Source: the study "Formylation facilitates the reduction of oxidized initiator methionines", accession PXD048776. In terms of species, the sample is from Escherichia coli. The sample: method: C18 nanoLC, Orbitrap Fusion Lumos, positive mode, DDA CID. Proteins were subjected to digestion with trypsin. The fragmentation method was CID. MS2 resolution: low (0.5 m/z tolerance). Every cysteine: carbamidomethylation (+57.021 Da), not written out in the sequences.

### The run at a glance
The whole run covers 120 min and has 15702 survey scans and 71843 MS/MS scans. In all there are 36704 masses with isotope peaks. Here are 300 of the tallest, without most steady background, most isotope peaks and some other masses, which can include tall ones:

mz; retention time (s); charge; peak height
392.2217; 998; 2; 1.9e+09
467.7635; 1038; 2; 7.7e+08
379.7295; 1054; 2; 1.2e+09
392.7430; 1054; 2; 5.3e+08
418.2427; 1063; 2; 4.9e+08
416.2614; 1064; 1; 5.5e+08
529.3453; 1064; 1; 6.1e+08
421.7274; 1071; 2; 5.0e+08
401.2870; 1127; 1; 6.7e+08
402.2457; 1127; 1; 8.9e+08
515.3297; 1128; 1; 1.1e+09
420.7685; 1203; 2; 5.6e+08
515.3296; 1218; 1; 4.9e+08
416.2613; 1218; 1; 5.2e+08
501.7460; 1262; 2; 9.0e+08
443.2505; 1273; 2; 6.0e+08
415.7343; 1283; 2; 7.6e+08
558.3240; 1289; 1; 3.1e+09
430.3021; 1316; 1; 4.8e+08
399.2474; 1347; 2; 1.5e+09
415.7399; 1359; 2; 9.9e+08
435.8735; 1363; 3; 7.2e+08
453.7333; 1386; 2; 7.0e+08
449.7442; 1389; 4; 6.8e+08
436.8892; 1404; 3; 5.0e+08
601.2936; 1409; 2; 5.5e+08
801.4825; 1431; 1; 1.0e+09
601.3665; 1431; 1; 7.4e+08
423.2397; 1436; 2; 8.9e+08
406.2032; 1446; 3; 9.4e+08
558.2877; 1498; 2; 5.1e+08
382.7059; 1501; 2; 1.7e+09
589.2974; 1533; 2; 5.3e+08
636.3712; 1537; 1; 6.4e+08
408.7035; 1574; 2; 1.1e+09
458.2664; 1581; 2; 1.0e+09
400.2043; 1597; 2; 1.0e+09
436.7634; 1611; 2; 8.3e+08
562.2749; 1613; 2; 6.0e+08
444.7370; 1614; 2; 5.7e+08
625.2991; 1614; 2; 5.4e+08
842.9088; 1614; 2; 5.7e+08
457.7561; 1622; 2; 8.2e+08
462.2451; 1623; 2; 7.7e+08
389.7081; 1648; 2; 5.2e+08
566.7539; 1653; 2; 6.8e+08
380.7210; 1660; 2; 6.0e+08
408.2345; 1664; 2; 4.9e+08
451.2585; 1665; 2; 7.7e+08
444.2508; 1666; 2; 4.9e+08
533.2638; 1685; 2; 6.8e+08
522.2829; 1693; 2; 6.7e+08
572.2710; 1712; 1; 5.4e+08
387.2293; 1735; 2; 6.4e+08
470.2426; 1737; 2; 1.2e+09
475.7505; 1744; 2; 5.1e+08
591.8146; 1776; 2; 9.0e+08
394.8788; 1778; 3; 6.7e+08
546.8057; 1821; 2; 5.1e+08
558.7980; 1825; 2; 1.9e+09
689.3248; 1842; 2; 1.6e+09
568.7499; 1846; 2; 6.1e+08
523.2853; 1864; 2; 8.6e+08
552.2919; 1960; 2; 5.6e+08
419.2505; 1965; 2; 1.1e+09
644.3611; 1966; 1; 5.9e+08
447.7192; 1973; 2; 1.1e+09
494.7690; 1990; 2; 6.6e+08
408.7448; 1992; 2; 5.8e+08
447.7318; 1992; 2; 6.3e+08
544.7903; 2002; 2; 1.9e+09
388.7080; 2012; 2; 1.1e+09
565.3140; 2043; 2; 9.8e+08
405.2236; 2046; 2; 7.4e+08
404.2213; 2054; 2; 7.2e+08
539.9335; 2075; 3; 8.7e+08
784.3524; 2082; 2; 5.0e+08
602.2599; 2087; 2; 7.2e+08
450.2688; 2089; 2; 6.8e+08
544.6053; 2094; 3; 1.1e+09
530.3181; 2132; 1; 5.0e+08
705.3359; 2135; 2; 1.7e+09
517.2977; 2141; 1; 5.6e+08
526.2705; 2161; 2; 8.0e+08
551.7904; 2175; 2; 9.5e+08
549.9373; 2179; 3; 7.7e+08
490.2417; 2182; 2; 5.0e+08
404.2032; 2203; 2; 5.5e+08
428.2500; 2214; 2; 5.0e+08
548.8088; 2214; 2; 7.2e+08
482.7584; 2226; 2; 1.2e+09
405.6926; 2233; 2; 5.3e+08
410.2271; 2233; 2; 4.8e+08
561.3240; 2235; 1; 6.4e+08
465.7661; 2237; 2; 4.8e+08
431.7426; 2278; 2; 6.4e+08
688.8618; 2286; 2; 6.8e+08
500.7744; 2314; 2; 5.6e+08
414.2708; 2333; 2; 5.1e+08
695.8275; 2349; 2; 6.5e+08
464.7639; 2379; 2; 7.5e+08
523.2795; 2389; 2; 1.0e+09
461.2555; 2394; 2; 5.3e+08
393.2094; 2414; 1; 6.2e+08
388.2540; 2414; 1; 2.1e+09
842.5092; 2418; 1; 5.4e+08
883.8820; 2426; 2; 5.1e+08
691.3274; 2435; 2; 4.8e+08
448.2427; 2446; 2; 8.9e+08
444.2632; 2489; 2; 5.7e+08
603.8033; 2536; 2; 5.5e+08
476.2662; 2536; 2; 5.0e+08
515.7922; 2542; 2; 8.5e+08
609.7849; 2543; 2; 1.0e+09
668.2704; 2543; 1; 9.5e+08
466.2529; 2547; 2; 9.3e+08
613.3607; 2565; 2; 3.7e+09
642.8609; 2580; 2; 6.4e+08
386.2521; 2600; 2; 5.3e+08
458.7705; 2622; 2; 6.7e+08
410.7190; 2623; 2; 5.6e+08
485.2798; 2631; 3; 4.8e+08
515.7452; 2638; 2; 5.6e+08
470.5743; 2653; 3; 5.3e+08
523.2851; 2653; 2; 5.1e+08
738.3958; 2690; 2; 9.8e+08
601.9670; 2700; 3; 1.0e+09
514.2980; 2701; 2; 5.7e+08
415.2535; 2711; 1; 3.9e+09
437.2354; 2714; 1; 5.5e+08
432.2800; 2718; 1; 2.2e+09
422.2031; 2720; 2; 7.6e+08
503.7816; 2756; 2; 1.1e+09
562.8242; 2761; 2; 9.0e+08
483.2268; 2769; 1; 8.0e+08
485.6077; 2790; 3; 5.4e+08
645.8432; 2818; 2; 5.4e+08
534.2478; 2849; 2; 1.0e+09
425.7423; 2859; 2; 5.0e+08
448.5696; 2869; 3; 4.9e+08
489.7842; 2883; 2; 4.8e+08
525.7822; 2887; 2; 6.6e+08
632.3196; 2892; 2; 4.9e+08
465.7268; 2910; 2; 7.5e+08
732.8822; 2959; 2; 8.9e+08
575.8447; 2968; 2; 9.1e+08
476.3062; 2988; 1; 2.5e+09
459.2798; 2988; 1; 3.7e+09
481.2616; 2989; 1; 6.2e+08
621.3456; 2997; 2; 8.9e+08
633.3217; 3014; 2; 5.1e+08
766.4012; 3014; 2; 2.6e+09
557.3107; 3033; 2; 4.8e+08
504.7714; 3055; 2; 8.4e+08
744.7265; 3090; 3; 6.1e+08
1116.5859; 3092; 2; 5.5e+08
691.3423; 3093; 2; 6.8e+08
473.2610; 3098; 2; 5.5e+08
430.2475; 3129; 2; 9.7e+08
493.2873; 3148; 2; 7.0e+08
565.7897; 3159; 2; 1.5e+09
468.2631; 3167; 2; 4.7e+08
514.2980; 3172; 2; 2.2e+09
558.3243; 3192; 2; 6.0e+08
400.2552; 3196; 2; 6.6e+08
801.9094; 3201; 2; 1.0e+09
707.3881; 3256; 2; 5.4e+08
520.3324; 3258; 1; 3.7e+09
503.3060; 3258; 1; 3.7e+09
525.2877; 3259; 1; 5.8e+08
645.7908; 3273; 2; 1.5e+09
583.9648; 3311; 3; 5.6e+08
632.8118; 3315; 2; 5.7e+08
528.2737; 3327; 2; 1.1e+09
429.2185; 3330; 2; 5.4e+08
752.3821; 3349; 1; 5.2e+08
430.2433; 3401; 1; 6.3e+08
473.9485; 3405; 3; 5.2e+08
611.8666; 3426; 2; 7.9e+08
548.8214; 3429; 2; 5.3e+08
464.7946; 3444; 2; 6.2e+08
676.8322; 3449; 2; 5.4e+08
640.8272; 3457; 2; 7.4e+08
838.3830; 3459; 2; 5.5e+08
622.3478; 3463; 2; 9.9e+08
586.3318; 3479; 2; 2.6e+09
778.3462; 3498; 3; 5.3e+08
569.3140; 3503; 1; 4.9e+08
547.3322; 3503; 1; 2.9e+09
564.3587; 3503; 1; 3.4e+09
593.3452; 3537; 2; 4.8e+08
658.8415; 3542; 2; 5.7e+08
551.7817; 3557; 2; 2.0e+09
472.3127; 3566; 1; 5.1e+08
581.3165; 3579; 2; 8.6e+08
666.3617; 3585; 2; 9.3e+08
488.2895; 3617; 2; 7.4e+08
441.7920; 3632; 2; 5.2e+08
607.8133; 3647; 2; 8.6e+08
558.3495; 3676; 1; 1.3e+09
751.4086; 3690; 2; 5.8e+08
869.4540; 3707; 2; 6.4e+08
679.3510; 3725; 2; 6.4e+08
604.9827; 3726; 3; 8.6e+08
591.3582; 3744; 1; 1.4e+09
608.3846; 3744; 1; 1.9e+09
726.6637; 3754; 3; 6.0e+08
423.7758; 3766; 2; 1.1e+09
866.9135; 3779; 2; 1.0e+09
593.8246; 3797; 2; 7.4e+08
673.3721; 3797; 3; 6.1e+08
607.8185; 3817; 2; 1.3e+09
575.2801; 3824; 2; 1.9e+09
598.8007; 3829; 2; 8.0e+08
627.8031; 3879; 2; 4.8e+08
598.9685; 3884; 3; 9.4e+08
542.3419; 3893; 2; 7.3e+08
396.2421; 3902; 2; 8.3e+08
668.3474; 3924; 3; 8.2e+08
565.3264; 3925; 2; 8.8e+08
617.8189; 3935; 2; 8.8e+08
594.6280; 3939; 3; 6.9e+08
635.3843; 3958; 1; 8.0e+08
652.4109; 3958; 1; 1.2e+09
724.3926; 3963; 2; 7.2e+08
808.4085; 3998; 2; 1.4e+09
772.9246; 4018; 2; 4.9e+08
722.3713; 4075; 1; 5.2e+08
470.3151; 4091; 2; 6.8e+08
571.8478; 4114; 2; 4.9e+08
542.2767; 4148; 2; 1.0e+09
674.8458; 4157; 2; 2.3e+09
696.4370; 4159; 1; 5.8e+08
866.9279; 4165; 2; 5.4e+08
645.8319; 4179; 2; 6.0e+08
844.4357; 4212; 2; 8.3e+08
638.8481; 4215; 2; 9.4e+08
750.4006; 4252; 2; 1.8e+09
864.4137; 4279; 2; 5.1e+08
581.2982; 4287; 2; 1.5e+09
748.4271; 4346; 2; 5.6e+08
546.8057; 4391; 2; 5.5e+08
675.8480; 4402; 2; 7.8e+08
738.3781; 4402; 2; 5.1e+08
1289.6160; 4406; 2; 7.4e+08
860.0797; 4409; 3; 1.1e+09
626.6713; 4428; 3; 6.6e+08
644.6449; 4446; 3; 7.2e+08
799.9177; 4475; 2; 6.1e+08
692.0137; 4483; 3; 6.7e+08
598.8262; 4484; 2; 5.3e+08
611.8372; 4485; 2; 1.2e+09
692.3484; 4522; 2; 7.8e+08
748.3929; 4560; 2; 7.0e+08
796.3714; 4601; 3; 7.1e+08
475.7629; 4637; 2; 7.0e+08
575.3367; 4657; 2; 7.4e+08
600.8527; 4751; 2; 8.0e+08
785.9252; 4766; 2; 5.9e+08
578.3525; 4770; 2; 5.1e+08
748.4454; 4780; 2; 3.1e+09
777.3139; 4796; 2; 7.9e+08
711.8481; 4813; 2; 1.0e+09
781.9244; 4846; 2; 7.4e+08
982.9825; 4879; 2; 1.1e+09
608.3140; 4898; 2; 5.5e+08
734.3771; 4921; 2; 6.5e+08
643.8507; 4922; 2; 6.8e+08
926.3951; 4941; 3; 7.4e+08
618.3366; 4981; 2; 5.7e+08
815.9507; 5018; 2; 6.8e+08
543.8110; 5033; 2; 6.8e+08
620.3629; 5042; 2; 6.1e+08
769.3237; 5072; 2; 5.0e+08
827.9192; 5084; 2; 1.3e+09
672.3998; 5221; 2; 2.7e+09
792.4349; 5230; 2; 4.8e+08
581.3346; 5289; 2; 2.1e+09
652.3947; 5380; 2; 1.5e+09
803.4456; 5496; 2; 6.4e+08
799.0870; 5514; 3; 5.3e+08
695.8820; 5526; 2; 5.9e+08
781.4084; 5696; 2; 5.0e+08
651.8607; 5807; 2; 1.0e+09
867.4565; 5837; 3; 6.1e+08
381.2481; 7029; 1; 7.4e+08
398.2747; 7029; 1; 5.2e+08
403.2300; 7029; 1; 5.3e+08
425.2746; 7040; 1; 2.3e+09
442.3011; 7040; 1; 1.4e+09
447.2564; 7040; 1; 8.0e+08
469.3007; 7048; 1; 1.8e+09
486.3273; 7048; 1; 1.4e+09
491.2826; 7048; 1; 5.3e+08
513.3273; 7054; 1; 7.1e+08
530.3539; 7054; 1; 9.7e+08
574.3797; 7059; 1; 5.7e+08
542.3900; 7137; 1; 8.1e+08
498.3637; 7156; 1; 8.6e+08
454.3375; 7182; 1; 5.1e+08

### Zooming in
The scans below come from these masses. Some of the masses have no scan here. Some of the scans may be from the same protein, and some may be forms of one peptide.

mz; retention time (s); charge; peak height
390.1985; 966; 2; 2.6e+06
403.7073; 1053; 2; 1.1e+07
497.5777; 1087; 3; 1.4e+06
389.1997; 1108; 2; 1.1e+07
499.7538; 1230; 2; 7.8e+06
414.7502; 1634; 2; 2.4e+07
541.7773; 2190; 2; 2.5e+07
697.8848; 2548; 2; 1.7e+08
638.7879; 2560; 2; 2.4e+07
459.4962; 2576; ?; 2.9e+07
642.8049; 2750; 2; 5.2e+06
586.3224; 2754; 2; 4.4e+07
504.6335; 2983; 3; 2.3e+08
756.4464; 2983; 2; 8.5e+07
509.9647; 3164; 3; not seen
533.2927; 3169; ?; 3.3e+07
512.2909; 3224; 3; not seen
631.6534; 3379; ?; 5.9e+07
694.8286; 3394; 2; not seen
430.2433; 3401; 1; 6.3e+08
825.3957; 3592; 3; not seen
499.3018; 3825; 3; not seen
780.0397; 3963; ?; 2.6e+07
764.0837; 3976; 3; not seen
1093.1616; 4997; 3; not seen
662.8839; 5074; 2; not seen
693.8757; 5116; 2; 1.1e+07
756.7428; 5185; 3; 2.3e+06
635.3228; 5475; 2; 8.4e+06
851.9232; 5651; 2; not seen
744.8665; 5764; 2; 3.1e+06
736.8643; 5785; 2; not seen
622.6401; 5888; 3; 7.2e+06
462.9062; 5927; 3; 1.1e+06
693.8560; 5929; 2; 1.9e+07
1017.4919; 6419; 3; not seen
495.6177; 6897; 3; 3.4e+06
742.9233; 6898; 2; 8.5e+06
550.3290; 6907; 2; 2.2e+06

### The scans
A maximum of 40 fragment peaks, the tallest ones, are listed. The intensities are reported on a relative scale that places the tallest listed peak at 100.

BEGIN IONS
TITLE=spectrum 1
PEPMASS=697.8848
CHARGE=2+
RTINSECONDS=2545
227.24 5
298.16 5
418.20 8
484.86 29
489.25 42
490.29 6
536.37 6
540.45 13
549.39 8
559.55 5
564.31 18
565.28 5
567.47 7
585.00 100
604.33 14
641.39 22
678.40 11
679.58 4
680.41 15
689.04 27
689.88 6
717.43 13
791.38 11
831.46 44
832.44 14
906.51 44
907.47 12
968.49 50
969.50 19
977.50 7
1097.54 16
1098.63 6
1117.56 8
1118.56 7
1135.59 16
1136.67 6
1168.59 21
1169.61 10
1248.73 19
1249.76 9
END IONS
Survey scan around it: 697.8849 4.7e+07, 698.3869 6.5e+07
Fragment assignments:
b_2: 227.24
b_3: 298.16
y_4: 418.20
y_9^2: 484.86
y_5: 489.25
y_5 isotope: 490.29
a_5: 536.37
y_10-H2O^2: 540.45
y_10^2: 549.39
b_5: 564.31
b_5 isotope: 565.28
y_11^2: 585.00
y_6: 604.33
y_12^2: 641.39
b_6: 678.40
b_6 isotope: 679.58
p-H2O^2: 689.04
y_7: 717.43
b_7: 791.38
y_8: 831.46
y_8 isotope: 832.44
b_8: 906.51
b_8 isotope: 907.47
y_9: 968.49
y_9 isotope: 969.50
b_9: 977.50
y_10: 1097.54
y_10 isotope: 1098.63
b_11-H2O: 1117.56
b_11: 1135.59
b_11 isotope: 1136.67
y_11: 1168.59
y_11 isotope: 1169.61
b_12: 1248.73
b_12 isotope: 1249.76
Suggested sequence: LLAEHNLDASAIK
Confidence: firm, 99%
From: Dihydrolipoyllysine-residue succinyltransferase component of 2-oxoglutarate dehydrogenase complex (sucB, P0AFG7)

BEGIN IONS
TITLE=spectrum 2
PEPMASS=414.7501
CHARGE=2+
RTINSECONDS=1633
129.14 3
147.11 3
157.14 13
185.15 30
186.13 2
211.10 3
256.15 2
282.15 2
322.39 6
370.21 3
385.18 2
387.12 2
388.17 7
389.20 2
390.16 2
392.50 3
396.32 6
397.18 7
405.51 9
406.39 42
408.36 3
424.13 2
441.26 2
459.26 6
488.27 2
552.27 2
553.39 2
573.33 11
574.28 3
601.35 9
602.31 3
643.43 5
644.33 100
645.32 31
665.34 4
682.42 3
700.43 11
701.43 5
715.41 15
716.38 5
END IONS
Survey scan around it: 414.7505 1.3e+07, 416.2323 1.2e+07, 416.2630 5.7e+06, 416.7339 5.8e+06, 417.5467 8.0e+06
Fragment assignments:
y_1-H2O: 129.14
y_1: 147.11
a_2: 157.14
b_2: 185.15
b_3: 256.15
b_4: 370.21
y_4: 388.17
y_4 isotope: 389.20
p-H2O^2: 405.51
y_5: 459.26
b_7-NH3: 552.27
y_6: 573.33
y_6 isotope: 574.28
y_7: 644.33
y_7 isotope: 645.32
b_8-NH3: 665.34
b_8: 682.42
y_8: 715.41
y_8 isotope: 716.38
Suggested sequence: LAANAGALK
Confidence: firm, 99%
From: PTS system galactitol-specific EIIC component (gatC, P69832)

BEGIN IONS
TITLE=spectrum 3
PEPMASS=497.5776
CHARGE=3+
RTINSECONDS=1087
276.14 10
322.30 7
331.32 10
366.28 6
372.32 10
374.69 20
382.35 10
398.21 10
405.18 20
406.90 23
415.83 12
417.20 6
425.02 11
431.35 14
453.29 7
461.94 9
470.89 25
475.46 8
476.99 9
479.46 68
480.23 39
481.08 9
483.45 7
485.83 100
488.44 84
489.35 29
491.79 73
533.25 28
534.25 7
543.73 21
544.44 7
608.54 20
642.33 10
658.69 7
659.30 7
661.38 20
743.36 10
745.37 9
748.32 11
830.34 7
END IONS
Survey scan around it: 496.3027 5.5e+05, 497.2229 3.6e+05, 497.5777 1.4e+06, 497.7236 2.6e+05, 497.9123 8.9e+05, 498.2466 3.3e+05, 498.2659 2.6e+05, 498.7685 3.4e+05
Fragment assignments:
y_2: 276.14
y_5^2: 331.32
b_6^2: 372.32
y_6^2: 374.69
b_3: 398.21
y_3: 405.18
b_7-H2O^2: 406.90
b_7^2: 415.83
b_8-H2O^2: 470.89
b_8^2: 479.46
p-H2O^3: 491.79
y_4: 533.25
y_4 isotope: 534.25
b_9^2: 543.73
b_10^2: 608.54
b_5: 642.33
y_5: 661.38
b_6: 743.36
y_6: 748.32
b_7: 830.34
Suggested sequence: RQLDETSQQETR
Confidence: firm, 99%
From: Alpha-ketoglutarate permease (kgtP, P0AEX3)

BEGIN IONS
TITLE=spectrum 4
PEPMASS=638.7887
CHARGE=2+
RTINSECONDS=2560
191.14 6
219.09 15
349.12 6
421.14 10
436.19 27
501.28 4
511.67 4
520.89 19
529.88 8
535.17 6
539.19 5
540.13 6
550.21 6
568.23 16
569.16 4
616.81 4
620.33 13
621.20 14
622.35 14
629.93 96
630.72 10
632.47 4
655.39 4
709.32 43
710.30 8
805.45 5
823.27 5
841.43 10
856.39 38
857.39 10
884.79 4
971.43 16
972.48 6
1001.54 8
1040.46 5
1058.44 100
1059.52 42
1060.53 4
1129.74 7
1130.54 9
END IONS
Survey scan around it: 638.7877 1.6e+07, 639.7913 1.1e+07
Fragment assignments:
a_2: 191.14
b_2: 219.09
y_3: 349.12
b_4: 421.14
y_4: 436.19
y_10-H2O^2: 520.89
y_10^2: 529.88
y_5: 535.17
a_5: 540.13
b_5-H2O: 550.21
b_5: 568.23
b_5 isotope: 569.16
p-H2O^2: 629.93
b_6: 655.39
y_7: 709.32
y_7 isotope: 710.30
b_8-H2O: 823.27
b_8: 841.43
y_8: 856.39
y_8 isotope: 857.39
y_9: 971.43
y_9 isotope: 972.48
y_10-H2O: 1040.46
y_10: 1058.44
y_10 isotope: 1059.52
b_11: 1130.54
Suggested sequence: FASDFSSVSSDK
Confidence: firm, 99%
From: Protein FdhE (fdhE, P13024)

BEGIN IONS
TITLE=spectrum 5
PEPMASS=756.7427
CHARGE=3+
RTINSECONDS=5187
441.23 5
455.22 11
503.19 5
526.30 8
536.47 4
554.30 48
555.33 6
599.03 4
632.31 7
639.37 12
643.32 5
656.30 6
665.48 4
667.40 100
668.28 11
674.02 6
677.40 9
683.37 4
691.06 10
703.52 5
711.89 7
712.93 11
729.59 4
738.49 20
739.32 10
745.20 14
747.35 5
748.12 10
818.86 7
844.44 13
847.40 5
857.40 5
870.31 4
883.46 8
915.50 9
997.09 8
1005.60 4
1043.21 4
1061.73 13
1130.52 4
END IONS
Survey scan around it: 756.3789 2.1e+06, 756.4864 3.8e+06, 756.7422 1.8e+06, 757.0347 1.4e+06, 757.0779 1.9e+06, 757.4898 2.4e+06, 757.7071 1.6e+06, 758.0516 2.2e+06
Fragment assignments:
y_4: 503.19
y_11^2: 599.03
y_5: 632.31
b_13^2: 677.40
b_14^2: 712.93
b_16^2: 818.86
y_7: 844.44
y_16^2: 857.40
b_17^2: 883.46
y_8: 915.50
b_19^2: 997.09
b_20^2: 1061.73
Suggested sequence: IAELKPEM[Oxidation]SGPALAVIENLEK
Confidence: good, 90%
From: Protein FdhE (fdhE, P13024)

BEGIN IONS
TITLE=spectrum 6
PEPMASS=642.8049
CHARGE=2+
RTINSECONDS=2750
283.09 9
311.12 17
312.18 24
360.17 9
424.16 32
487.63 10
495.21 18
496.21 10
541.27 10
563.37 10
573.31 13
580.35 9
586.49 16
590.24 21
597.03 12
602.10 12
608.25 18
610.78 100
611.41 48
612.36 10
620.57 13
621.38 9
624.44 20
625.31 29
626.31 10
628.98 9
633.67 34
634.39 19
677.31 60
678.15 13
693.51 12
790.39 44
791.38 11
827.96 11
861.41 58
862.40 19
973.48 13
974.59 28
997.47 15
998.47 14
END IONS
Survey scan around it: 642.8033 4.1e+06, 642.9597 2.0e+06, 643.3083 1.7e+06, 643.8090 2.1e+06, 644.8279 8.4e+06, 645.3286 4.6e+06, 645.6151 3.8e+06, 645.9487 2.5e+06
Fragment assignments:
a_2: 283.09
b_2: 311.12
y_2: 312.18
b_3: 424.16
b_4: 495.21
a_5: 580.35
y_4: 590.24
b_5: 608.25
p-H2O^2: 633.67
y_5: 677.31
y_5 isotope: 678.15
y_6: 790.39
y_6 isotope: 791.38
y_7: 861.41
y_7 isotope: 862.40
b_8: 973.48
y_8: 974.59
Suggested sequence: M[Oxidation]YLALSYDHR
Confidence: firm, 99%
From: Dihydrolipoyllysine-residue succinyltransferase component of 2-oxoglutarate dehydrogenase complex (sucB, P0AFG7)

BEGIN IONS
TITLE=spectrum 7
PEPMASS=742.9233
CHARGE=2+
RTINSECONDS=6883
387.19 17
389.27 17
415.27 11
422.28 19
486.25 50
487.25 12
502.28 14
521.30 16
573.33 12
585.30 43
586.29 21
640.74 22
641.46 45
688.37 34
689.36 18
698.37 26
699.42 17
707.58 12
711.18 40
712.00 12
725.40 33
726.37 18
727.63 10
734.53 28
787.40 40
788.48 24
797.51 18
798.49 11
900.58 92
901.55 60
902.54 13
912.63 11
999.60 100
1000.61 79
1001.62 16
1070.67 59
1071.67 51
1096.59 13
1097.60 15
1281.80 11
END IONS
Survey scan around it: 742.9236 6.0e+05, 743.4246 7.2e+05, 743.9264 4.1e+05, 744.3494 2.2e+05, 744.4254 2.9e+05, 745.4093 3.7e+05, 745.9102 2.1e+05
Fragment assignments:
a_4: 387.19
y_3: 389.27
b_4: 415.27
b_5: 486.25
b_5 isotope: 487.25
y_4: 502.28
y_5: 573.33
b_6: 585.30
b_6 isotope: 586.29
y_6: 688.37
y_6 isotope: 689.36
b_7: 698.37
y_7: 787.40
y_7 isotope: 788.48
b_8: 797.51
b_8 isotope: 798.49
y_8: 900.58
y_8 isotope: 901.55
b_9: 912.63
y_9: 999.60
y_9 isotope: 1000.61
y_10: 1070.67
b_11: 1096.59
Suggested sequence: M[Oxidation]GPIAVLVDAIIEK
Confidence: firm, 99%
From: PTS system galactitol-specific EIIC component (gatC, P69832)

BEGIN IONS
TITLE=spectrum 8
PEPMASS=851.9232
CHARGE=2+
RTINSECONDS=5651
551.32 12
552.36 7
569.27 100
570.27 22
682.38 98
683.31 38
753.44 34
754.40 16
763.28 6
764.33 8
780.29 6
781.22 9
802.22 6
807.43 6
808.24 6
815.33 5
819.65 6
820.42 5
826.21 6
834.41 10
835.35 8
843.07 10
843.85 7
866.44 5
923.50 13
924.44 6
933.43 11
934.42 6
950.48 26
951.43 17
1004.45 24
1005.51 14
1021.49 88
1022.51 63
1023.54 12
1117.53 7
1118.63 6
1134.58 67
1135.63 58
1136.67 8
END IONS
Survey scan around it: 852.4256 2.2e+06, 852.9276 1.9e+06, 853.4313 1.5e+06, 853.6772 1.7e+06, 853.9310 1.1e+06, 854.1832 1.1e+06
Fragment assignments:
y_6-H2O: 551.32
y_6: 569.27
y_6 isotope: 570.27
y_7: 682.38
y_7 isotope: 683.31
y_8: 753.44
y_8 isotope: 754.40
b_6-NH3: 763.28
b_6: 780.29
b_15^2: 807.43
p-H2O^2: 843.07
y_9: 866.44
y_10: 923.50
y_10 isotope: 924.44
b_8-NH3: 933.43
b_8-NH3 isotope: 934.42
b_8: 950.48
b_8 isotope: 951.43
b_9-NH3: 1004.45
b_9-NH3 isotope: 1005.51
b_9: 1021.49
b_9 isotope: 1022.51
b_10-NH3: 1117.53
b_10-NH3 isotope: 1118.63
b_10: 1134.58
b_10 isotope: 1135.63
Suggested sequence: NFFELEGIAIPHGTSA
Confidence: good, 90%
From: PTS system galactitol-specific EIIC component (gatC, P69832)

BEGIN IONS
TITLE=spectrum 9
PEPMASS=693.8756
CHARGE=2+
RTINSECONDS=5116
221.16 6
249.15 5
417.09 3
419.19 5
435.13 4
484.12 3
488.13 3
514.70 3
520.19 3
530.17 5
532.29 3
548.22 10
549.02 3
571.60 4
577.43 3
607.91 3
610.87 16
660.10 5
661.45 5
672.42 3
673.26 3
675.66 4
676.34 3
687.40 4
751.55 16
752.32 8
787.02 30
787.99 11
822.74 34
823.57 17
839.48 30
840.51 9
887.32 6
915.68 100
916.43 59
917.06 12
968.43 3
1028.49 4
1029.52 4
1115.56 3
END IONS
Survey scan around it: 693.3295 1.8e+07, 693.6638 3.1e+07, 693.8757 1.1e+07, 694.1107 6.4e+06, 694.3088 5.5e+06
Fragment assignments:
b_4-H2O: 417.09
y_3: 419.19
b_4: 435.13
a_5: 520.19
b_5-H2O: 530.17
y_4: 532.29
b_5: 548.22
y_10^2: 607.91
y_7: 839.48
y_7 isotope: 840.51
b_9: 968.43
b_10: 1115.56
Suggested sequence: TADM[Oxidation]IPPLLFPR
Confidence: firm, 99%
From: Protein FdhE (fdhE, P13024)

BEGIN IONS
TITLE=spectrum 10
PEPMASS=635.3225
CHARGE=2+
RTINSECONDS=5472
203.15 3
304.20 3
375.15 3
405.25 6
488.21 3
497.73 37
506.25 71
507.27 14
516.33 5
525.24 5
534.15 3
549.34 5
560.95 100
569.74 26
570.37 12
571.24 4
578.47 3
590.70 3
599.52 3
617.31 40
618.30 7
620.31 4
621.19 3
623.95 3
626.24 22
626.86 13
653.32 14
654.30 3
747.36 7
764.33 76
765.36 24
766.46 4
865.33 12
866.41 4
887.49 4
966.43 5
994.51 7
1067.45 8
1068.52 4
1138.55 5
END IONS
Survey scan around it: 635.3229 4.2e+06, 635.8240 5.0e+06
Fragment assignments:
y_2: 203.15
y_3: 304.20
b_3: 375.15
y_4: 405.25
y_5-H2O: 488.21
y_5: 506.25
y_5 isotope: 507.27
b_5: 617.31
b_5 isotope: 618.30
p-H2O^2: 626.24
y_6: 653.32
y_6 isotope: 654.30
b_6-NH3: 747.36
b_6: 764.33
b_6 isotope: 765.36
b_7: 865.33
b_7 isotope: 866.41
b_8: 966.43
b_9: 1067.45
b_9 isotope: 1068.52
b_10: 1138.55
Suggested sequence: M[Oxidation]LNELFTTTAI
Confidence: firm, 99%
From: dTDP-4-dehydrorhamnose reductase (rfbD, P37760)

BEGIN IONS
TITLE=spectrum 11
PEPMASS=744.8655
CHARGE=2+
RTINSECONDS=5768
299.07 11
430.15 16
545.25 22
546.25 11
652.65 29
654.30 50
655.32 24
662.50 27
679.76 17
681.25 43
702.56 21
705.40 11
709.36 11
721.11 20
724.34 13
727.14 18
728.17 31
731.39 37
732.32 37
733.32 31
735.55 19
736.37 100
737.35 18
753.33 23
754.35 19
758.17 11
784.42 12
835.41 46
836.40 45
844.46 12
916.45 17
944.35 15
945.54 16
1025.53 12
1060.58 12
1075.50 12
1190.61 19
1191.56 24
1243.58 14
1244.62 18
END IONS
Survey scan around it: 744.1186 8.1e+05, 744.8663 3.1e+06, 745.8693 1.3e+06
Fragment assignments:
b_3: 299.07
y_4: 430.15
y_5: 545.25
y_11^2: 652.65
y_6: 731.39
b_7: 758.17
y_7: 844.46
a_8: 916.45
b_8: 944.35
y_9: 1075.50
y_10: 1190.61
b_11: 1243.58
Suggested sequence: NALDCALWDLAAR
Confidence: firm, 99%
From: L-Ala-D/L-Glu epimerase (ycjG, P51981)

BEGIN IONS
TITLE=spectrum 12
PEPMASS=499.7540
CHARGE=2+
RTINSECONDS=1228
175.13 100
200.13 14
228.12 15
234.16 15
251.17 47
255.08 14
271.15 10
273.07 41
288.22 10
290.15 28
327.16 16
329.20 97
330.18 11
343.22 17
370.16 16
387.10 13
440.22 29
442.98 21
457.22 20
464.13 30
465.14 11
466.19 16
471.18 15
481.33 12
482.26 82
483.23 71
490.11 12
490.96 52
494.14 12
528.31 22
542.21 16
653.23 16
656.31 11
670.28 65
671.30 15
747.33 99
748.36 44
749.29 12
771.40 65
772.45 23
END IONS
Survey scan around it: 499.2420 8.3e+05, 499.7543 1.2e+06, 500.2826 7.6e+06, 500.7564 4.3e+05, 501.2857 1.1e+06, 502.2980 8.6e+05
Fragment assignments:
y_1: 175.13
a_2: 200.13
b_2: 228.12
y_3: 329.20
b_3: 343.22
y_4-NH3: 440.22
y_8^2: 442.98
y_4: 457.22
b_4: 471.18
p-H2O^2: 490.96
y_5: 528.31
b_5: 542.21
b_6-NH3: 653.23
y_6: 656.31
b_6: 670.28
b_6 isotope: 671.30
y_7: 771.40
y_7 isotope: 772.45
Suggested sequence: NLDQAQPGR
Confidence: firm, 99%
From: UPF0194 membrane protein YbhG (ybhG, P75777)

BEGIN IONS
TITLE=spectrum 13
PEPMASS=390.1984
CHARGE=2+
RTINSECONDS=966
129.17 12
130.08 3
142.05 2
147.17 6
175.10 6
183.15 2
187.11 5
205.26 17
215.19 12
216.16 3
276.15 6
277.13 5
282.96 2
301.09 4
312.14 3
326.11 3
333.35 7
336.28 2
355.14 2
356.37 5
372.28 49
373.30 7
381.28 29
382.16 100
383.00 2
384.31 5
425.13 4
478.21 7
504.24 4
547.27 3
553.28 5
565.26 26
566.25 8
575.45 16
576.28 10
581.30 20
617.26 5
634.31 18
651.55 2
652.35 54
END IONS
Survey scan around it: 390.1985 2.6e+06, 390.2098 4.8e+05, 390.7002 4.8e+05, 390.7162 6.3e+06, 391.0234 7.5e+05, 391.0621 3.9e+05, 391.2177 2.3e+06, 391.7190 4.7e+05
Fragment assignments:
y_1: 175.10
a_2: 187.11
b_2: 215.19
y_2: 276.15
p-H2O^2: 381.28
p-NH3^2: 382.16
y_4: 478.21
b_5: 504.24
y_5-H2O: 547.27
y_5: 565.26
y_5 isotope: 566.25
Suggested sequence: LTSSDTR
Confidence: firm, 98%
From: Alpha-ketoglutarate permease (kgtP, P0AEX3)

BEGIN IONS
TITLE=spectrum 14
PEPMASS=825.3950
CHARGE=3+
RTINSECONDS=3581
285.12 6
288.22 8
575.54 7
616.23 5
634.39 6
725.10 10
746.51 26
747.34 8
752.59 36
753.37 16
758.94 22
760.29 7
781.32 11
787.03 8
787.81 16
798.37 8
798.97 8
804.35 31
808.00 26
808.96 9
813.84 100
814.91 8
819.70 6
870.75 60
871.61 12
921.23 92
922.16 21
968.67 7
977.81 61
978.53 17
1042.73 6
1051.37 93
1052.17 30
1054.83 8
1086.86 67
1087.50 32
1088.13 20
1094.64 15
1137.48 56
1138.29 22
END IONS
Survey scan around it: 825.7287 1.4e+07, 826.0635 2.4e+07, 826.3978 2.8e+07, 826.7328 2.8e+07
Fragment assignments:
b_3-H2O: 285.12
y_2: 288.22
y_9^2: 575.54
b_6: 634.39
y_18^3: 725.10
y_12^2: 746.51
y_20^3: 787.81
y_14^2: 870.75
y_15^2: 921.23
y_16-H2O^2: 968.67
y_16^2: 977.81
y_17^2: 1051.37
y_18^2: 1086.86
y_19^2: 1137.48
Suggested sequence: NSTAM[Oxidation]LTTFNEVNM[Dioxidation]KPIMDLR
Confidence: tentative, 50%
Alternatives: NSTAM[Oxidation]LTTFNEVNMKPIM[Dioxidation]DLR [speculative, 35%]; anything else [speculative, 15%]
From: Dihydrolipoyllysine-residue succinyltransferase component of 2-oxoglutarate dehydrogenase complex (sucB, P0AFG7)

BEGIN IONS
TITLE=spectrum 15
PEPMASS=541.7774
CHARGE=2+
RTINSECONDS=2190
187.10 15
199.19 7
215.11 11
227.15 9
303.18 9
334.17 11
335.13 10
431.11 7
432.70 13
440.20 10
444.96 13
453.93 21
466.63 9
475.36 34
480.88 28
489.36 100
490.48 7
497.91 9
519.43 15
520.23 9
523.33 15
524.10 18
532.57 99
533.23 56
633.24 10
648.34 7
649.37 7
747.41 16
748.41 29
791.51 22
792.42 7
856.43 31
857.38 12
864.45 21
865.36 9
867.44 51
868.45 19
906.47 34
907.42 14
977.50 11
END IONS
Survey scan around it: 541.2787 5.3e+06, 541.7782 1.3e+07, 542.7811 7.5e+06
Relative to scan 1, the neutral mass is about 312.21 Da lighter. Recurring here: that scan's b_2, b_7, b_8 and b_9. Shifted by that mass: scan 1's y_8 to 519.43 (y_5 here), y_11 to 856.43 (y_8 here).
Fragment assignments:
a_2: 199.19
b_2: 227.15
b_8^2: 453.93
b_9^2: 489.36
y_5: 519.43
p-H2O^2: 532.57
b_7: 791.51
b_7 isotope: 792.42
y_8: 856.43
y_8 isotope: 857.38
b_8: 906.47
b_8 isotope: 907.42
b_9: 977.50
Suggested sequence: LLAEHNLDAS
Confidence: good, 95%
From: Dihydrolipoyllysine-residue succinyltransferase component of 2-oxoglutarate dehydrogenase complex (sucB, P0AFG7)

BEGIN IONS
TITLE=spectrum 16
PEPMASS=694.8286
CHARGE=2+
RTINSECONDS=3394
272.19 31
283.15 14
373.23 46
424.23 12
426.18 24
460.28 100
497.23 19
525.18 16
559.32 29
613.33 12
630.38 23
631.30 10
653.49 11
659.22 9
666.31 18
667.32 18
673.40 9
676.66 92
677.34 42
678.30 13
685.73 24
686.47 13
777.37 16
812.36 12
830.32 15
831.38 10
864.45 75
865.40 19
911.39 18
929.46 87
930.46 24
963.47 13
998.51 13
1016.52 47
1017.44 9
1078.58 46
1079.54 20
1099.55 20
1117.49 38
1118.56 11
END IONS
Fragment assignments:
y_2: 272.19
a_2: 283.15
y_3: 373.23
b_3: 426.18
y_4: 460.28
a_4: 497.23
b_4: 525.18
y_5: 559.32
y_6-NH3 or y_11^2: 613.33
y_6: 630.38
y_6 isotope: 631.30
p-H2O^2: 685.73
y_7: 777.37
b_7-H2O: 812.36
b_7: 830.32
b_7 isotope: 831.38
y_8: 864.45
y_8 isotope: 865.40
b_8-H2O: 911.39
b_8: 929.46
b_8 isotope: 930.46
y_9: 963.47
b_9-H2O: 998.51
b_9: 1016.52
b_9 isotope: 1017.44
y_10: 1078.58
y_10 isotope: 1079.54
b_10-H2O: 1099.55
b_10: 1117.49
b_10 isotope: 1118.56
Suggested sequence: YFDVSM[Oxidation]AVSTPR
Confidence: firm, 99%
From: Dihydrolipoyllysine-residue succinyltransferase component of 2-oxoglutarate dehydrogenase complex (sucB, P0AFG7)

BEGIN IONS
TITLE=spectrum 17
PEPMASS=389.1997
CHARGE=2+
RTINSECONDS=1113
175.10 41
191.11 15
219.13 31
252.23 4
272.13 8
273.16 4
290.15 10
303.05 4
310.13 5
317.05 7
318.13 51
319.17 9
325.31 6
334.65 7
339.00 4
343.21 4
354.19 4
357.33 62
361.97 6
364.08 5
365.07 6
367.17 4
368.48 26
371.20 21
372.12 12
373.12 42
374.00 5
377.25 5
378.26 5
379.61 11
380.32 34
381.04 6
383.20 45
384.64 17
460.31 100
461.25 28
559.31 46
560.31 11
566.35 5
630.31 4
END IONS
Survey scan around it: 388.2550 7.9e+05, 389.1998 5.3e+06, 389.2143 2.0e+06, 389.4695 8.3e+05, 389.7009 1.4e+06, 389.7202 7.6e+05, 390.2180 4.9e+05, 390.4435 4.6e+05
Compared with scan 16, this peptide measures about 611.26 Da lighter. Recurring here: that scan's y_2, y_3, y_4, y_5 and y_6. Shifted by that mass: that scan's b_7 to 219.13 (b_2 here), b_8 to 318.13 (b_3 here).
Fragment assignments:
y_1: 175.10
a_2: 191.11
b_2: 219.13
y_2: 272.13
a_3: 290.15
b_3: 318.13
y_3: 373.12
y_3 isotope: 374.00
p-H2O^2: 380.32
y_4: 460.31
y_4 isotope: 461.25
y_5: 559.31
y_5 isotope: 560.31
y_6: 630.31
Suggested sequence: M[Oxidation]AVSTPR
Confidence: firm, 99%
From: Dihydrolipoyllysine-residue succinyltransferase component of 2-oxoglutarate dehydrogenase complex (sucB, P0AFG7)

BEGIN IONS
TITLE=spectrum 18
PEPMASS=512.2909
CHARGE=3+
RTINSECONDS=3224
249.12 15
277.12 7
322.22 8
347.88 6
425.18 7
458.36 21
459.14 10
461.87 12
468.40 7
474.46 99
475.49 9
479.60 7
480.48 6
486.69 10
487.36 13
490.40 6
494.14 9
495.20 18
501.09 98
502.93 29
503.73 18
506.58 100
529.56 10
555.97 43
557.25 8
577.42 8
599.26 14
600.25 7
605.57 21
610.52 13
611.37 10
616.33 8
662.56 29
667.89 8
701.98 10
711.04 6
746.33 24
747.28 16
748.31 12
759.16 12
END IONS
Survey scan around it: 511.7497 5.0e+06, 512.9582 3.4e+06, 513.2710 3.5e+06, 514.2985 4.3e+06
Fragment assignments:
b_4: 425.18
y_4: 458.36
y_8^2: 461.87
y_13^3: 474.46
p-H2O^3: 506.58
y_10^2: 555.97
y_5: 557.25
y_11^2: 605.57
y_12^2: 662.56
y_13^2: 711.04
Suggested sequence: NPNVTSVEHVVVLK
Confidence: firm, 99%
From: Acetyl-coenzyme A synthetase (acs, P27550)

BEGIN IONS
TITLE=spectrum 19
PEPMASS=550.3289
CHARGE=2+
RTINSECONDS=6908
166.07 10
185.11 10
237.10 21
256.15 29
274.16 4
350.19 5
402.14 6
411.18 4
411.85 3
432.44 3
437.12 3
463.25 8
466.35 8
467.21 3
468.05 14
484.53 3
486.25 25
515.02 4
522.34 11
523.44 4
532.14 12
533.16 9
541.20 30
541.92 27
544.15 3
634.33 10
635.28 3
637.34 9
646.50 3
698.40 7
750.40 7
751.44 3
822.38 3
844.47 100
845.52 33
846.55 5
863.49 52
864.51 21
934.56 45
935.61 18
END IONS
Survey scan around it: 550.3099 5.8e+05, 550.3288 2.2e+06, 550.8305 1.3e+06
Fragment assignments:
y_1: 166.07
b_2: 185.11
y_2: 237.10
b_3: 256.15
y_3: 350.19
y_4: 463.25
b_5: 466.35
b_5 isotope: 467.21
p-H2O^2: 541.20
y_6: 634.33
y_6 isotope: 635.28
b_7: 637.34
b_8: 750.40
b_8 isotope: 751.44
y_8: 844.47
y_8 isotope: 845.52
b_9: 863.49
b_9 isotope: 864.51
b_10: 934.56
b_10 isotope: 935.61
Suggested sequence: ALAPLGNLIAF
Confidence: firm, 99%
From: dTDP-4-dehydrorhamnose reductase (rfbD, P37760)

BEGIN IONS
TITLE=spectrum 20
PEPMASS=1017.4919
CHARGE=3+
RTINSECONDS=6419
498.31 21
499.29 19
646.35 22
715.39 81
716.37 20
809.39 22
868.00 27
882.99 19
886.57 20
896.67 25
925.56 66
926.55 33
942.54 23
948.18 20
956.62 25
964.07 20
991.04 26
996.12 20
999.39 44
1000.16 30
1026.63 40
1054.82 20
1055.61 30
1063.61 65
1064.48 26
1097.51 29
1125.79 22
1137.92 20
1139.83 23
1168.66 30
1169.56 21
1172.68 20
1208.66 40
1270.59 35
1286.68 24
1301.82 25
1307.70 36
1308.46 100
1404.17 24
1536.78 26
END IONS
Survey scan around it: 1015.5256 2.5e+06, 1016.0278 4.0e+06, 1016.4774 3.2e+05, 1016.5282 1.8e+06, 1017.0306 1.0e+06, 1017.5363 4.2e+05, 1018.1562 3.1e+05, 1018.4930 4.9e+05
Fragment assignments:
y_7: 715.39
y_7 isotope: 716.37
b_14^2: 809.39
b_15^2: 882.99
y_9: 925.56
y_9 isotope: 926.55
b_16^2: 956.62
y_10: 1026.63
b_18^2: 1063.61
y_20^2: 1097.51
b_20^2: 1168.66
b_9: 1172.68
y_12: 1286.68
Suggested sequence: CPVVDTWWQTETGGFM[Oxidation]ITPLPGATELK
Confidence: good, 90%
From: Acetyl-coenzyme A synthetase (acs, P27550)

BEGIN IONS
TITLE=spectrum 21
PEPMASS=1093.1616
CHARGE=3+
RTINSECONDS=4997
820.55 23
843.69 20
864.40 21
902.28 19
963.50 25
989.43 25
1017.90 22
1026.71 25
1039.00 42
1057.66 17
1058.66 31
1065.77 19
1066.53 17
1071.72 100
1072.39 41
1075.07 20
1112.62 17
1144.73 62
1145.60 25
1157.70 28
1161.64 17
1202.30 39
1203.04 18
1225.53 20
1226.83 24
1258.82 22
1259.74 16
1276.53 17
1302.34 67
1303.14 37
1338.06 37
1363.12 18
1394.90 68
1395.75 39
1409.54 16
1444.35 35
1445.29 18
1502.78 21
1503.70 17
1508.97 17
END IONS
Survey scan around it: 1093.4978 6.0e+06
Fragment assignments:
y_8: 864.40
y_15^2: 902.28
y_9: 963.50
b_9: 989.43
b_18-H2O^2: 1017.90
y_28^3: 1039.00
y_20^2: 1144.73
b_11: 1161.64
y_21^2: 1202.30
y_11: 1225.53
b_12: 1276.53
y_23^2: 1302.34
y_24^2: 1338.06
y_25^2: 1394.90
b_25^2: 1409.54
b_26-H2O^2 or y_26^2: 1444.35
y_27^2: 1508.97
Suggested sequence: YPEVNASIDGDDVVYHN[Deamidated]YFDVSM[Oxidation]AVSTPR
Confidence: tentative, 60%
Alternatives: YPEVNASIDGDDVVYHNYFDVSM[Oxidation]AVSTPR at M+1 [speculative, 25%]; anything else [speculative, 15%]
From: Dihydrolipoyllysine-residue succinyltransferase component of 2-oxoglutarate dehydrogenase complex (sucB, P0AFG7)

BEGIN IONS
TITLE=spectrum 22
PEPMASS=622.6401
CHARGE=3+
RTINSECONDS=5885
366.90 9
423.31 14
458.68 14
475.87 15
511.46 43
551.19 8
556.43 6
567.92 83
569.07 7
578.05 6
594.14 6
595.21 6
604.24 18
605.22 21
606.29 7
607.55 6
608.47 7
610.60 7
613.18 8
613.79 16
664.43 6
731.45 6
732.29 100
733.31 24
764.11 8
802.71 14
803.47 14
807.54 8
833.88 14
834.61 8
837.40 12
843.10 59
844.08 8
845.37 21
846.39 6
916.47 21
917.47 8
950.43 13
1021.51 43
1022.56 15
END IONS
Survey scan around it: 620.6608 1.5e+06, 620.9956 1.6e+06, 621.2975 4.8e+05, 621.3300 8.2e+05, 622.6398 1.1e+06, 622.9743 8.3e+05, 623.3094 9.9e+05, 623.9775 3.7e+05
Against scan 8, this peptide measures about 163.07 Da heavier. The peaks in common include scan 8's b_8, b_9 and b_15^2. Shifted by that mass: scan 8's y_6 to 732.29 (y_7 here), y_7 to 845.37 (y_8 here), y_8 to 916.47 (y_9 here).
Fragment assignments:
y_7^2: 366.90
y_8^2: 423.31
y_9^2: 458.68
b_8^2: 475.87
b_9^2: 511.46
b_10^2: 567.92
b_11-H2O^2: 607.55
y_12^2: 608.47
y_7: 732.29
y_7 isotope: 733.31
b_14^2: 764.11
y_15^2: 802.71
b_15^2: 807.54
b_16-H2O^2: 833.88
b_7: 837.40
b_16^2: 843.10
y_8: 845.37
y_8 isotope: 846.39
y_9: 916.47
y_9 isotope: 917.47
b_8: 950.43
b_9: 1021.51
b_9 isotope: 1022.56
Suggested sequence: NFFELEGIAIPHGTSAY
Confidence: firm, 99%
From: PTS system galactitol-specific EIIC component (gatC, P69832)

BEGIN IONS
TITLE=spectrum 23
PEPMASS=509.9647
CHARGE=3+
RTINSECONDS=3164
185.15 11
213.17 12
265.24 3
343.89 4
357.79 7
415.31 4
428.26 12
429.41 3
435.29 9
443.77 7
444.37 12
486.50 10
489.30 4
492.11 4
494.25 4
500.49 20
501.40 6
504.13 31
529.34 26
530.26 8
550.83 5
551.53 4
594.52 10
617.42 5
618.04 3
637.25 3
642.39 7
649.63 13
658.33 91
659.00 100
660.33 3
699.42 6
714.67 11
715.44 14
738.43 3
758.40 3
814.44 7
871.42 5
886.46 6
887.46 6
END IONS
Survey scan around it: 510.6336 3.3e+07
Fragment assignments:
a_2: 185.15
b_2: 213.17
y_5^2: 265.24
b_6^2: 357.79
b_7^2: 415.31
y_4: 428.26
y_4 isotope: 429.41
b_8^2: 443.77
y_9^2: 489.30
b_9^2: 500.49
p-H2O^3: 504.13
y_5: 529.34
y_5 isotope: 530.26
b_10^2: 550.83
y_11^2: 594.52
y_6: 642.39
y_12^2: 658.33
y_7: 699.42
y_13^2: 714.67
y_8: 814.44
b_8: 886.46
Suggested sequence: VIKPIM[Dioxidation]DGLTPIAK
Confidence: good, 90%
From: PTS system galactitol-specific EIIC component (gatC, P69832)

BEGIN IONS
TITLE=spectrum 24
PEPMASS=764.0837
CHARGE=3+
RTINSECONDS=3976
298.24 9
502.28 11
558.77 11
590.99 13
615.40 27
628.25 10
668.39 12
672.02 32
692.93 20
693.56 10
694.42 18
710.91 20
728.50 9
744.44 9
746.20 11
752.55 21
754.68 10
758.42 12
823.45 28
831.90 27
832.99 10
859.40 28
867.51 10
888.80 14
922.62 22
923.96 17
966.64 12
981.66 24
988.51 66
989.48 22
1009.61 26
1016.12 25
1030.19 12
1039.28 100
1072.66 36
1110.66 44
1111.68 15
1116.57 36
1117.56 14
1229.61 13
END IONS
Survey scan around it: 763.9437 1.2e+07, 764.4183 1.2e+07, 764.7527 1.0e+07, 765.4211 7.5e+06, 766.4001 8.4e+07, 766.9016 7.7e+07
Fragment assignments:
b_11^2: 590.99
b_6: 628.25
y_6: 694.42
y_13^2: 710.91
p-H2O^3: 758.42
y_7: 823.45
y_15^2: 831.90
b_16^2: 867.51
y_16^2: 888.80
y_8: 922.62
y_17^2: 923.96
b_18^2: 966.64
y_18^2: 981.66
y_9: 1009.61
b_19^2: 1016.12
y_19-H2O^2: 1030.19
y_19^2: 1039.28
b_20^2: 1072.66
y_10: 1110.66
y_10 isotope: 1111.68
Suggested sequence: NVDDALKNPNVTSVEHVVVLK
Confidence: firm, 99%
From: Acetyl-coenzyme A synthetase (acs, P27550)

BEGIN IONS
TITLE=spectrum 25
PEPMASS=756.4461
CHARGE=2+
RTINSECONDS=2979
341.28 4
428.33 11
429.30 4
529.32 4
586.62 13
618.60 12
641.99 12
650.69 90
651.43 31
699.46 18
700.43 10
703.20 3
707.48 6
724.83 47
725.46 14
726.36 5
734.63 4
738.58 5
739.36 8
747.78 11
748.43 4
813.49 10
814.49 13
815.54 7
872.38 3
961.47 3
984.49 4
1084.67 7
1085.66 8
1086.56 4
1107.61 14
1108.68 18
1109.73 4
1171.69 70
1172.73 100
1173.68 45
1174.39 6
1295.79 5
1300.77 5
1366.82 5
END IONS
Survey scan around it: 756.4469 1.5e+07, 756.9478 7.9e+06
Relative to scan 23, the neutral mass is about 15.99 Da lighter. The peaks in common include that scan's y_4, y_5, y_7 and y_8. Shifted by that mass, divided by the ion's charge: scan 23's y_11^2 to 586.62, y_12^2 to 650.69.
Fragment assignments:
b_3: 341.28
y_4: 428.33
y_4 isotope: 429.30
y_5: 529.32
y_11^2: 586.62
y_12^2: 650.69
y_7: 699.46
y_7 isotope: 700.43
p-H2O^2: 747.78
b_7: 813.49
y_8: 814.49
y_8 isotope: 815.54
y_9: 961.47
b_10: 1084.67
y_11: 1171.69
Suggested sequence: VIKPIM[Oxidation]DGLTPIAK
Confidence: firm, 99%
From: PTS system galactitol-specific EIIC component (gatC, P69832)

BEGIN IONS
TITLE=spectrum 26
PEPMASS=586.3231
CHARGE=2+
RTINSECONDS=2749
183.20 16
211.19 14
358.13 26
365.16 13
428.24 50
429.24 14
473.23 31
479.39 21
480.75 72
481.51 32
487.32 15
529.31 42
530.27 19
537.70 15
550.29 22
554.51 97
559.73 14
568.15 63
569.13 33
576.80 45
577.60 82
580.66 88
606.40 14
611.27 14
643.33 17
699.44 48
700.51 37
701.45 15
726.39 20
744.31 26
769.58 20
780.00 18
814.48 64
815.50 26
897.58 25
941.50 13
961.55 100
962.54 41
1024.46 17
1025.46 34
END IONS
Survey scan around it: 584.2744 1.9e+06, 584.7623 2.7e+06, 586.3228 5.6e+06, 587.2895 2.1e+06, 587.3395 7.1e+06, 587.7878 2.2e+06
Compared with scan 25, this peptide measures about 340.25 Da lighter. Recurring here: scan 25's y_4, y_5, y_7, y_8 and y_9. Moved by the same mass: scan 25's b_7 to 473.23 (b_4 here), b_10 to 744.31 (b_7 here).
Fragment assignments:
a_2: 183.20
b_2: 211.19
b_3: 358.13
y_4: 428.24
y_4 isotope: 429.24
b_4: 473.23
y_5: 529.31
y_10^2: 537.70
p-H2O^2: 577.60
b_6: 643.33
y_7: 699.44
b_7-H2O: 726.39
b_7: 744.31
y_8: 814.48
y_8 isotope: 815.50
y_9: 961.55
y_9 isotope: 962.54
b_10: 1025.46
Suggested sequence: PIM[Oxidation]DGLTPIAK
Confidence: firm, 99%
From: PTS system galactitol-specific EIIC component (gatC, P69832)

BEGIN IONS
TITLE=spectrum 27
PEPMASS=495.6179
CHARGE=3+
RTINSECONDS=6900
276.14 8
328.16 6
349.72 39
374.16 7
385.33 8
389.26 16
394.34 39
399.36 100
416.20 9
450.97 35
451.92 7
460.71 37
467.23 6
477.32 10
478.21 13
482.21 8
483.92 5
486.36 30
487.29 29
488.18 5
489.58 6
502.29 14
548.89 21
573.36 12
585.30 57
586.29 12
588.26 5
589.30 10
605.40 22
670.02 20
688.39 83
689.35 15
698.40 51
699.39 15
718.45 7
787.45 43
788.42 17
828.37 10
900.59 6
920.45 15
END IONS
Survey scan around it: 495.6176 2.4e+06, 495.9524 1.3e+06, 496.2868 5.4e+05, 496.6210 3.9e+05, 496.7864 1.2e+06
Same neutral mass as scan 7, at another charge and at about the same time. Recurring here: that scan's b_6, b_7, y_3, y_4, y_5, y_6, y_7 and y_8.
Fragment assignments:
y_2: 276.14
b_7^2: 349.72
y_7-H2O^2: 385.33
y_3: 389.26
y_7^2: 394.34
b_8^2: 399.36
y_8^2: 450.97
b_5: 486.36
p-H2O^3: 489.58
y_4: 502.29
b_11^2: 548.89
y_5: 573.36
b_6: 585.30
b_6 isotope: 586.29
b_12^2: 605.40
b_13^2: 670.02
y_6: 688.39
y_6 isotope: 689.35
b_7: 698.40
b_7 isotope: 699.39
y_7: 787.45
y_7 isotope: 788.42
y_8: 900.59
Suggested sequence: M[Oxidation]GPIAVLVDAIIEK
Confidence: firm, 99%
From: PTS system galactitol-specific EIIC component (gatC, P69832)

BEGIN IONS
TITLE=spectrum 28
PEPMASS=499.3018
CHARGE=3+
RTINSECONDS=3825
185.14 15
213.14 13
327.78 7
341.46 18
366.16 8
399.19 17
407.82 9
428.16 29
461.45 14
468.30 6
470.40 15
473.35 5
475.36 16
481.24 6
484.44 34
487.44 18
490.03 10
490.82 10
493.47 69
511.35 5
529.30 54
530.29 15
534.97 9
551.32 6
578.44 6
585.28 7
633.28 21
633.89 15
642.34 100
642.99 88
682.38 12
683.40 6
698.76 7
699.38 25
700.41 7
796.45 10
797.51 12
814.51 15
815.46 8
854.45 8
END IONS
Against scan 25, this peptide measures about 15.99 Da lighter. Shared peaks include that scan's y_4, y_5, y_7 and y_8. Moved by the same mass, divided by the ion's charge: that scan's b_7 to 797.51, y_11^2 to 578.44.
Fragment assignments:
a_2: 185.14
b_2: 213.14
y_8^2: 407.82
y_4: 428.16
y_9^2: 473.35
b_9-H2O^2: 475.36
b_9^2: 484.44
p-H2O^3: 493.47
y_5-H2O: 511.35
y_5: 529.30
y_5 isotope: 530.29
b_10^2: 534.97
b_5: 551.32
y_11^2: 578.44
y_6: 642.34
b_6: 682.38
b_6 isotope: 683.40
y_13^2: 698.76
y_7: 699.38
y_7 isotope: 700.41
y_8-H2O: 796.45
b_7: 797.51
y_8: 814.51
y_8 isotope: 815.46
b_8: 854.45
Suggested sequence: VIKPIMDGLTPIAK
Confidence: firm, 99%
From: PTS system galactitol-specific EIIC component (gatC, P69832)

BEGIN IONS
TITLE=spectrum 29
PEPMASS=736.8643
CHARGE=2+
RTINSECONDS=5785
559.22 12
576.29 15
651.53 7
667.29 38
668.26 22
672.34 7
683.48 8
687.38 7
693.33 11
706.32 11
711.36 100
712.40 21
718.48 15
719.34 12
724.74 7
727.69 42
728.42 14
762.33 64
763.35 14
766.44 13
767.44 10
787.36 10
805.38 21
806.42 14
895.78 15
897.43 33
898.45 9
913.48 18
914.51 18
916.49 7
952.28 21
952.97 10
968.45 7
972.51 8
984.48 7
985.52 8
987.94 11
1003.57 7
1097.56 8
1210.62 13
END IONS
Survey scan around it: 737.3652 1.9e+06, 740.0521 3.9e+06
Fragment assignments:
b_5: 576.29
y_11^2: 687.38
y_6-H2O: 693.33
y_6: 711.36
y_6 isotope: 712.40
p-H2O^2: 727.69
b_6: 762.33
b_6 isotope: 763.35
y_7: 897.43
y_7 isotope: 898.45
y_8: 968.45
b_8: 972.51
y_9: 1097.56
b_10: 1210.62
Suggested sequence: VFEEAWPLHTPF
Confidence: firm, 99%
From: L-Ala-D/L-Glu epimerase (ycjG, P51981)

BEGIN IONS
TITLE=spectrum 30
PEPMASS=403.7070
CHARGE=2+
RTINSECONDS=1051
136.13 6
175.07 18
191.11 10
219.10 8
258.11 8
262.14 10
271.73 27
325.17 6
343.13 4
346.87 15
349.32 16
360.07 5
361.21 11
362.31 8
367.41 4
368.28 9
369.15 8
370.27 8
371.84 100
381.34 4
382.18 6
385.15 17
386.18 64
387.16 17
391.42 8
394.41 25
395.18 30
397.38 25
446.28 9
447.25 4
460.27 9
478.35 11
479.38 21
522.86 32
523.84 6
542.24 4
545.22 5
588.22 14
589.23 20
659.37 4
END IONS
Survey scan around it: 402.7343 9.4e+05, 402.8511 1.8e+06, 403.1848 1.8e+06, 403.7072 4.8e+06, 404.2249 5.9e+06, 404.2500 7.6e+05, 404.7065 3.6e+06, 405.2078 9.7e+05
Fragment assignments:
a_2: 191.11
b_2: 219.10
y_2: 262.14
y_3-H2O: 343.13
y_3: 361.21
p-H2O^2: 395.18
b_4: 446.28
y_4: 460.27
b_5: 545.22
y_5: 588.22
y_6: 659.37
Suggested sequence: M[Oxidation]AQVVDK
Confidence: firm, 99%
From: Acetyl-coenzyme A synthetase (acs, P27550)

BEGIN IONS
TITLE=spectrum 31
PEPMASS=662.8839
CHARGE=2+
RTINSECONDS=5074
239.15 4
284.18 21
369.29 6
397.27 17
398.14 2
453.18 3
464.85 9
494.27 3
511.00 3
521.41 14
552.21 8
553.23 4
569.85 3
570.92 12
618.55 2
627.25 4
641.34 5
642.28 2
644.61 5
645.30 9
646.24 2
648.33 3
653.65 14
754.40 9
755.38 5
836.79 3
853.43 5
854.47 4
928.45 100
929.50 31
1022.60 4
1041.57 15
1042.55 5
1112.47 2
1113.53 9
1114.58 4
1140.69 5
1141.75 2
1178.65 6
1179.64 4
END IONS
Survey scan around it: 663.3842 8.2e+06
Fragment assignments:
b_3: 284.18
a_4: 369.29
b_4: 397.27
b_4 isotope: 398.14
y_8^2: 464.85
b_5: 494.27
y_9^2: 521.41
y_10^2: 570.92
p-H2O^2: 653.65
y_8: 928.45
y_8 isotope: 929.50
b_9: 1022.60
y_9: 1041.57
y_9 isotope: 1042.55
y_10: 1140.69
y_10 isotope: 1141.75
b_11: 1178.65
b_11 isotope: 1179.64
Suggested sequence: ALVLPDWQVGVK
Confidence: firm, 98%
From: dTDP-4-dehydrorhamnose reductase (rfbD, P37760)

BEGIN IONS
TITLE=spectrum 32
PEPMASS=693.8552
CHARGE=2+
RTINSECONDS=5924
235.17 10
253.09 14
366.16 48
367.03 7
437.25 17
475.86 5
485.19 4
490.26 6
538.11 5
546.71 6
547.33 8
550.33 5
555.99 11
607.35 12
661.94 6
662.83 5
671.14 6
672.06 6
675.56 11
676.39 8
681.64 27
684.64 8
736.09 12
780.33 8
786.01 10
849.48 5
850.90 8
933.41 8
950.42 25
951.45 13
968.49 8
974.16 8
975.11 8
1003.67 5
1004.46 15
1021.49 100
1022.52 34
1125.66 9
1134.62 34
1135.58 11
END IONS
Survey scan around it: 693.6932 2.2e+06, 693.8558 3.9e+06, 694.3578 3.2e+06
Relative to scan 8, this peptide measures about 316.14 Da lighter. Recurring here: scan 8's b_6, b_8, b_9 and b_10. Shifted by that mass: that scan's y_6 to 253.09 (y_2 here), y_7 to 366.16 (y_3 here), y_8 to 437.25 (y_4 here), y_9 to 550.33 (y_5 here), y_10 to 607.35 (y_6 here).
Fragment assignments:
y_2-H2O: 235.17
y_2: 253.09
y_3: 366.16
y_3 isotope: 367.03
y_4: 437.25
y_9^2: 490.26
b_4: 538.11
y_5: 550.33
y_6: 607.35
b_6: 780.33
y_8: 849.48
b_8-NH3: 933.41
b_8: 950.42
b_8 isotope: 951.45
b_9-NH3: 1004.46
b_9: 1021.49
b_9 isotope: 1022.52
y_10: 1125.66
b_10: 1134.62
b_10 isotope: 1135.58
Suggested sequence: NFFELEGIAIPH
Confidence: firm, 99%
From: PTS system galactitol-specific EIIC component (gatC, P69832)

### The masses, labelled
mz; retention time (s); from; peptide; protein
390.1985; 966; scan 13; LTSSDTR; kgtP
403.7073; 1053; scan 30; M[Oxidation]AQVVDK; acs
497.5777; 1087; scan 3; RQLDETSQQETR; kgtP
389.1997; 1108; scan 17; M[Oxidation]AVSTPR; sucB
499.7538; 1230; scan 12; NLDQAQPGR; ybhG
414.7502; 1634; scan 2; LAANAGALK; gatC
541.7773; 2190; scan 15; LLAEHNLDAS; sucB
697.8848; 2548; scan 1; LLAEHNLDASAIK; sucB
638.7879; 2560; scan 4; FASDFSSVSSDK; fdhE
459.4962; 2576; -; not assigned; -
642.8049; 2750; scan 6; M[Oxidation]YLALSYDHR; sucB
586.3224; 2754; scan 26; PIM[Oxidation]DGLTPIAK; gatC
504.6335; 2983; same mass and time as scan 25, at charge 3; VIKPIM[Oxidation]DGLTPIAK; gatC
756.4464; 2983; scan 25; VIKPIM[Oxidation]DGLTPIAK; gatC
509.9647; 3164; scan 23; VIKPIM[Dioxidation]DGLTPIAK; gatC
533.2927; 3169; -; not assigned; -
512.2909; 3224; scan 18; NPNVTSVEHVVVLK; acs
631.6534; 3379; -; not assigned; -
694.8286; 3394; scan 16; YFDVSM[Oxidation]AVSTPR; sucB
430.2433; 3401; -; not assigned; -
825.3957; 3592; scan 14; NSTAM[Oxidation]LTTFNEVNM[Dioxidation]KPIMDLR (site uncertain); sucB
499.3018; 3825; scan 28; VIKPIMDGLTPIAK; gatC
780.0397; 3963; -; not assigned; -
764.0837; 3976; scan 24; NVDDALKNPNVTSVEHVVVLK; acs
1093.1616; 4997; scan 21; YPEVNASIDGDDVVYHN[Deamidated]YFDVSM[Oxidation]AVSTPR (uncertain); sucB
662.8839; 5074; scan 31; ALVLPDWQVGVK; rfbD
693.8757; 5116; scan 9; TADM[Oxidation]IPPLLFPR; fdhE
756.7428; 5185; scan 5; IAELKPEM[Oxidation]SGPALAVIENLEK; fdhE
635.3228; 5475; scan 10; M[Oxidation]LNELFTTTAI; rfbD
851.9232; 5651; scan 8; NFFELEGIAIPHGTSA; gatC
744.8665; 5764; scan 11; NALDCALWDLAAR; ycjG
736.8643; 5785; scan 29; VFEEAWPLHTPF; ycjG
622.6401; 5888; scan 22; NFFELEGIAIPHGTSAY; gatC
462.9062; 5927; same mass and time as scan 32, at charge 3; NFFELEGIAIPH; gatC
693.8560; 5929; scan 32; NFFELEGIAIPH; gatC
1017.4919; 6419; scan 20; CPVVDTWWQTETGGFM[Oxidation]ITPLPGATELK; acs
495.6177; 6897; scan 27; M[Oxidation]GPIAVLVDAIIEK; gatC
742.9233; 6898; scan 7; M[Oxidation]GPIAVLVDAIIEK; gatC
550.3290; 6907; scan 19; ALAPLGNLIAF; rfbD

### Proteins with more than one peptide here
- Scans 1, 6, 14, 15, 16, 17 and 21: 7 peptides of Dihydrolipoyllysine-residue succinyltransferase component of 2-oxoglutarate dehydrogenase complex (sucB, P0AFG7). These scans cover residues 121-133, 197-217, 249-277 and 368-377 of its 405 residues.
- Scans 2, 7, 8, 22, 23, 25, 26, 27, 28 and 32: 7 peptides of PTS system galactitol-specific EIIC component (gatC, P69832). These scans cover residues 170-200, 263-276 and 381-389 of its 451 residues.
- Scans 3 and 13: 2 peptides of Alpha-ketoglutarate permease (kgtP, P0AEX3). These scans cover residues 12-18 and 216-227 of its 432 residues.
- Scans 4, 5 and 9: 3 peptides of Protein FdhE (fdhE, P13024). These scans cover residues 18-29, 111-131 and 145-156 of its 309 residues.
- Scans 10, 19 and 31: 3 peptides of dTDP-4-dehydrorhamnose reductase (rfbD, P37760). These scans cover residues 19-29, 276-287 and 289-299 of its 299 residues.
- Scans 11 and 29: 2 peptides of L-Ala-D/L-Glu epimerase (ycjG, P51981). These scans cover residues 6-17 and 89-101 of its 321 residues.
- Scans 18, 20, 24 and 30: 4 peptides of Acetyl-coenzyme A synthetase (acs, P27550). These scans cover residues 201-221, 342-348 and 407-433 of its 652 residues.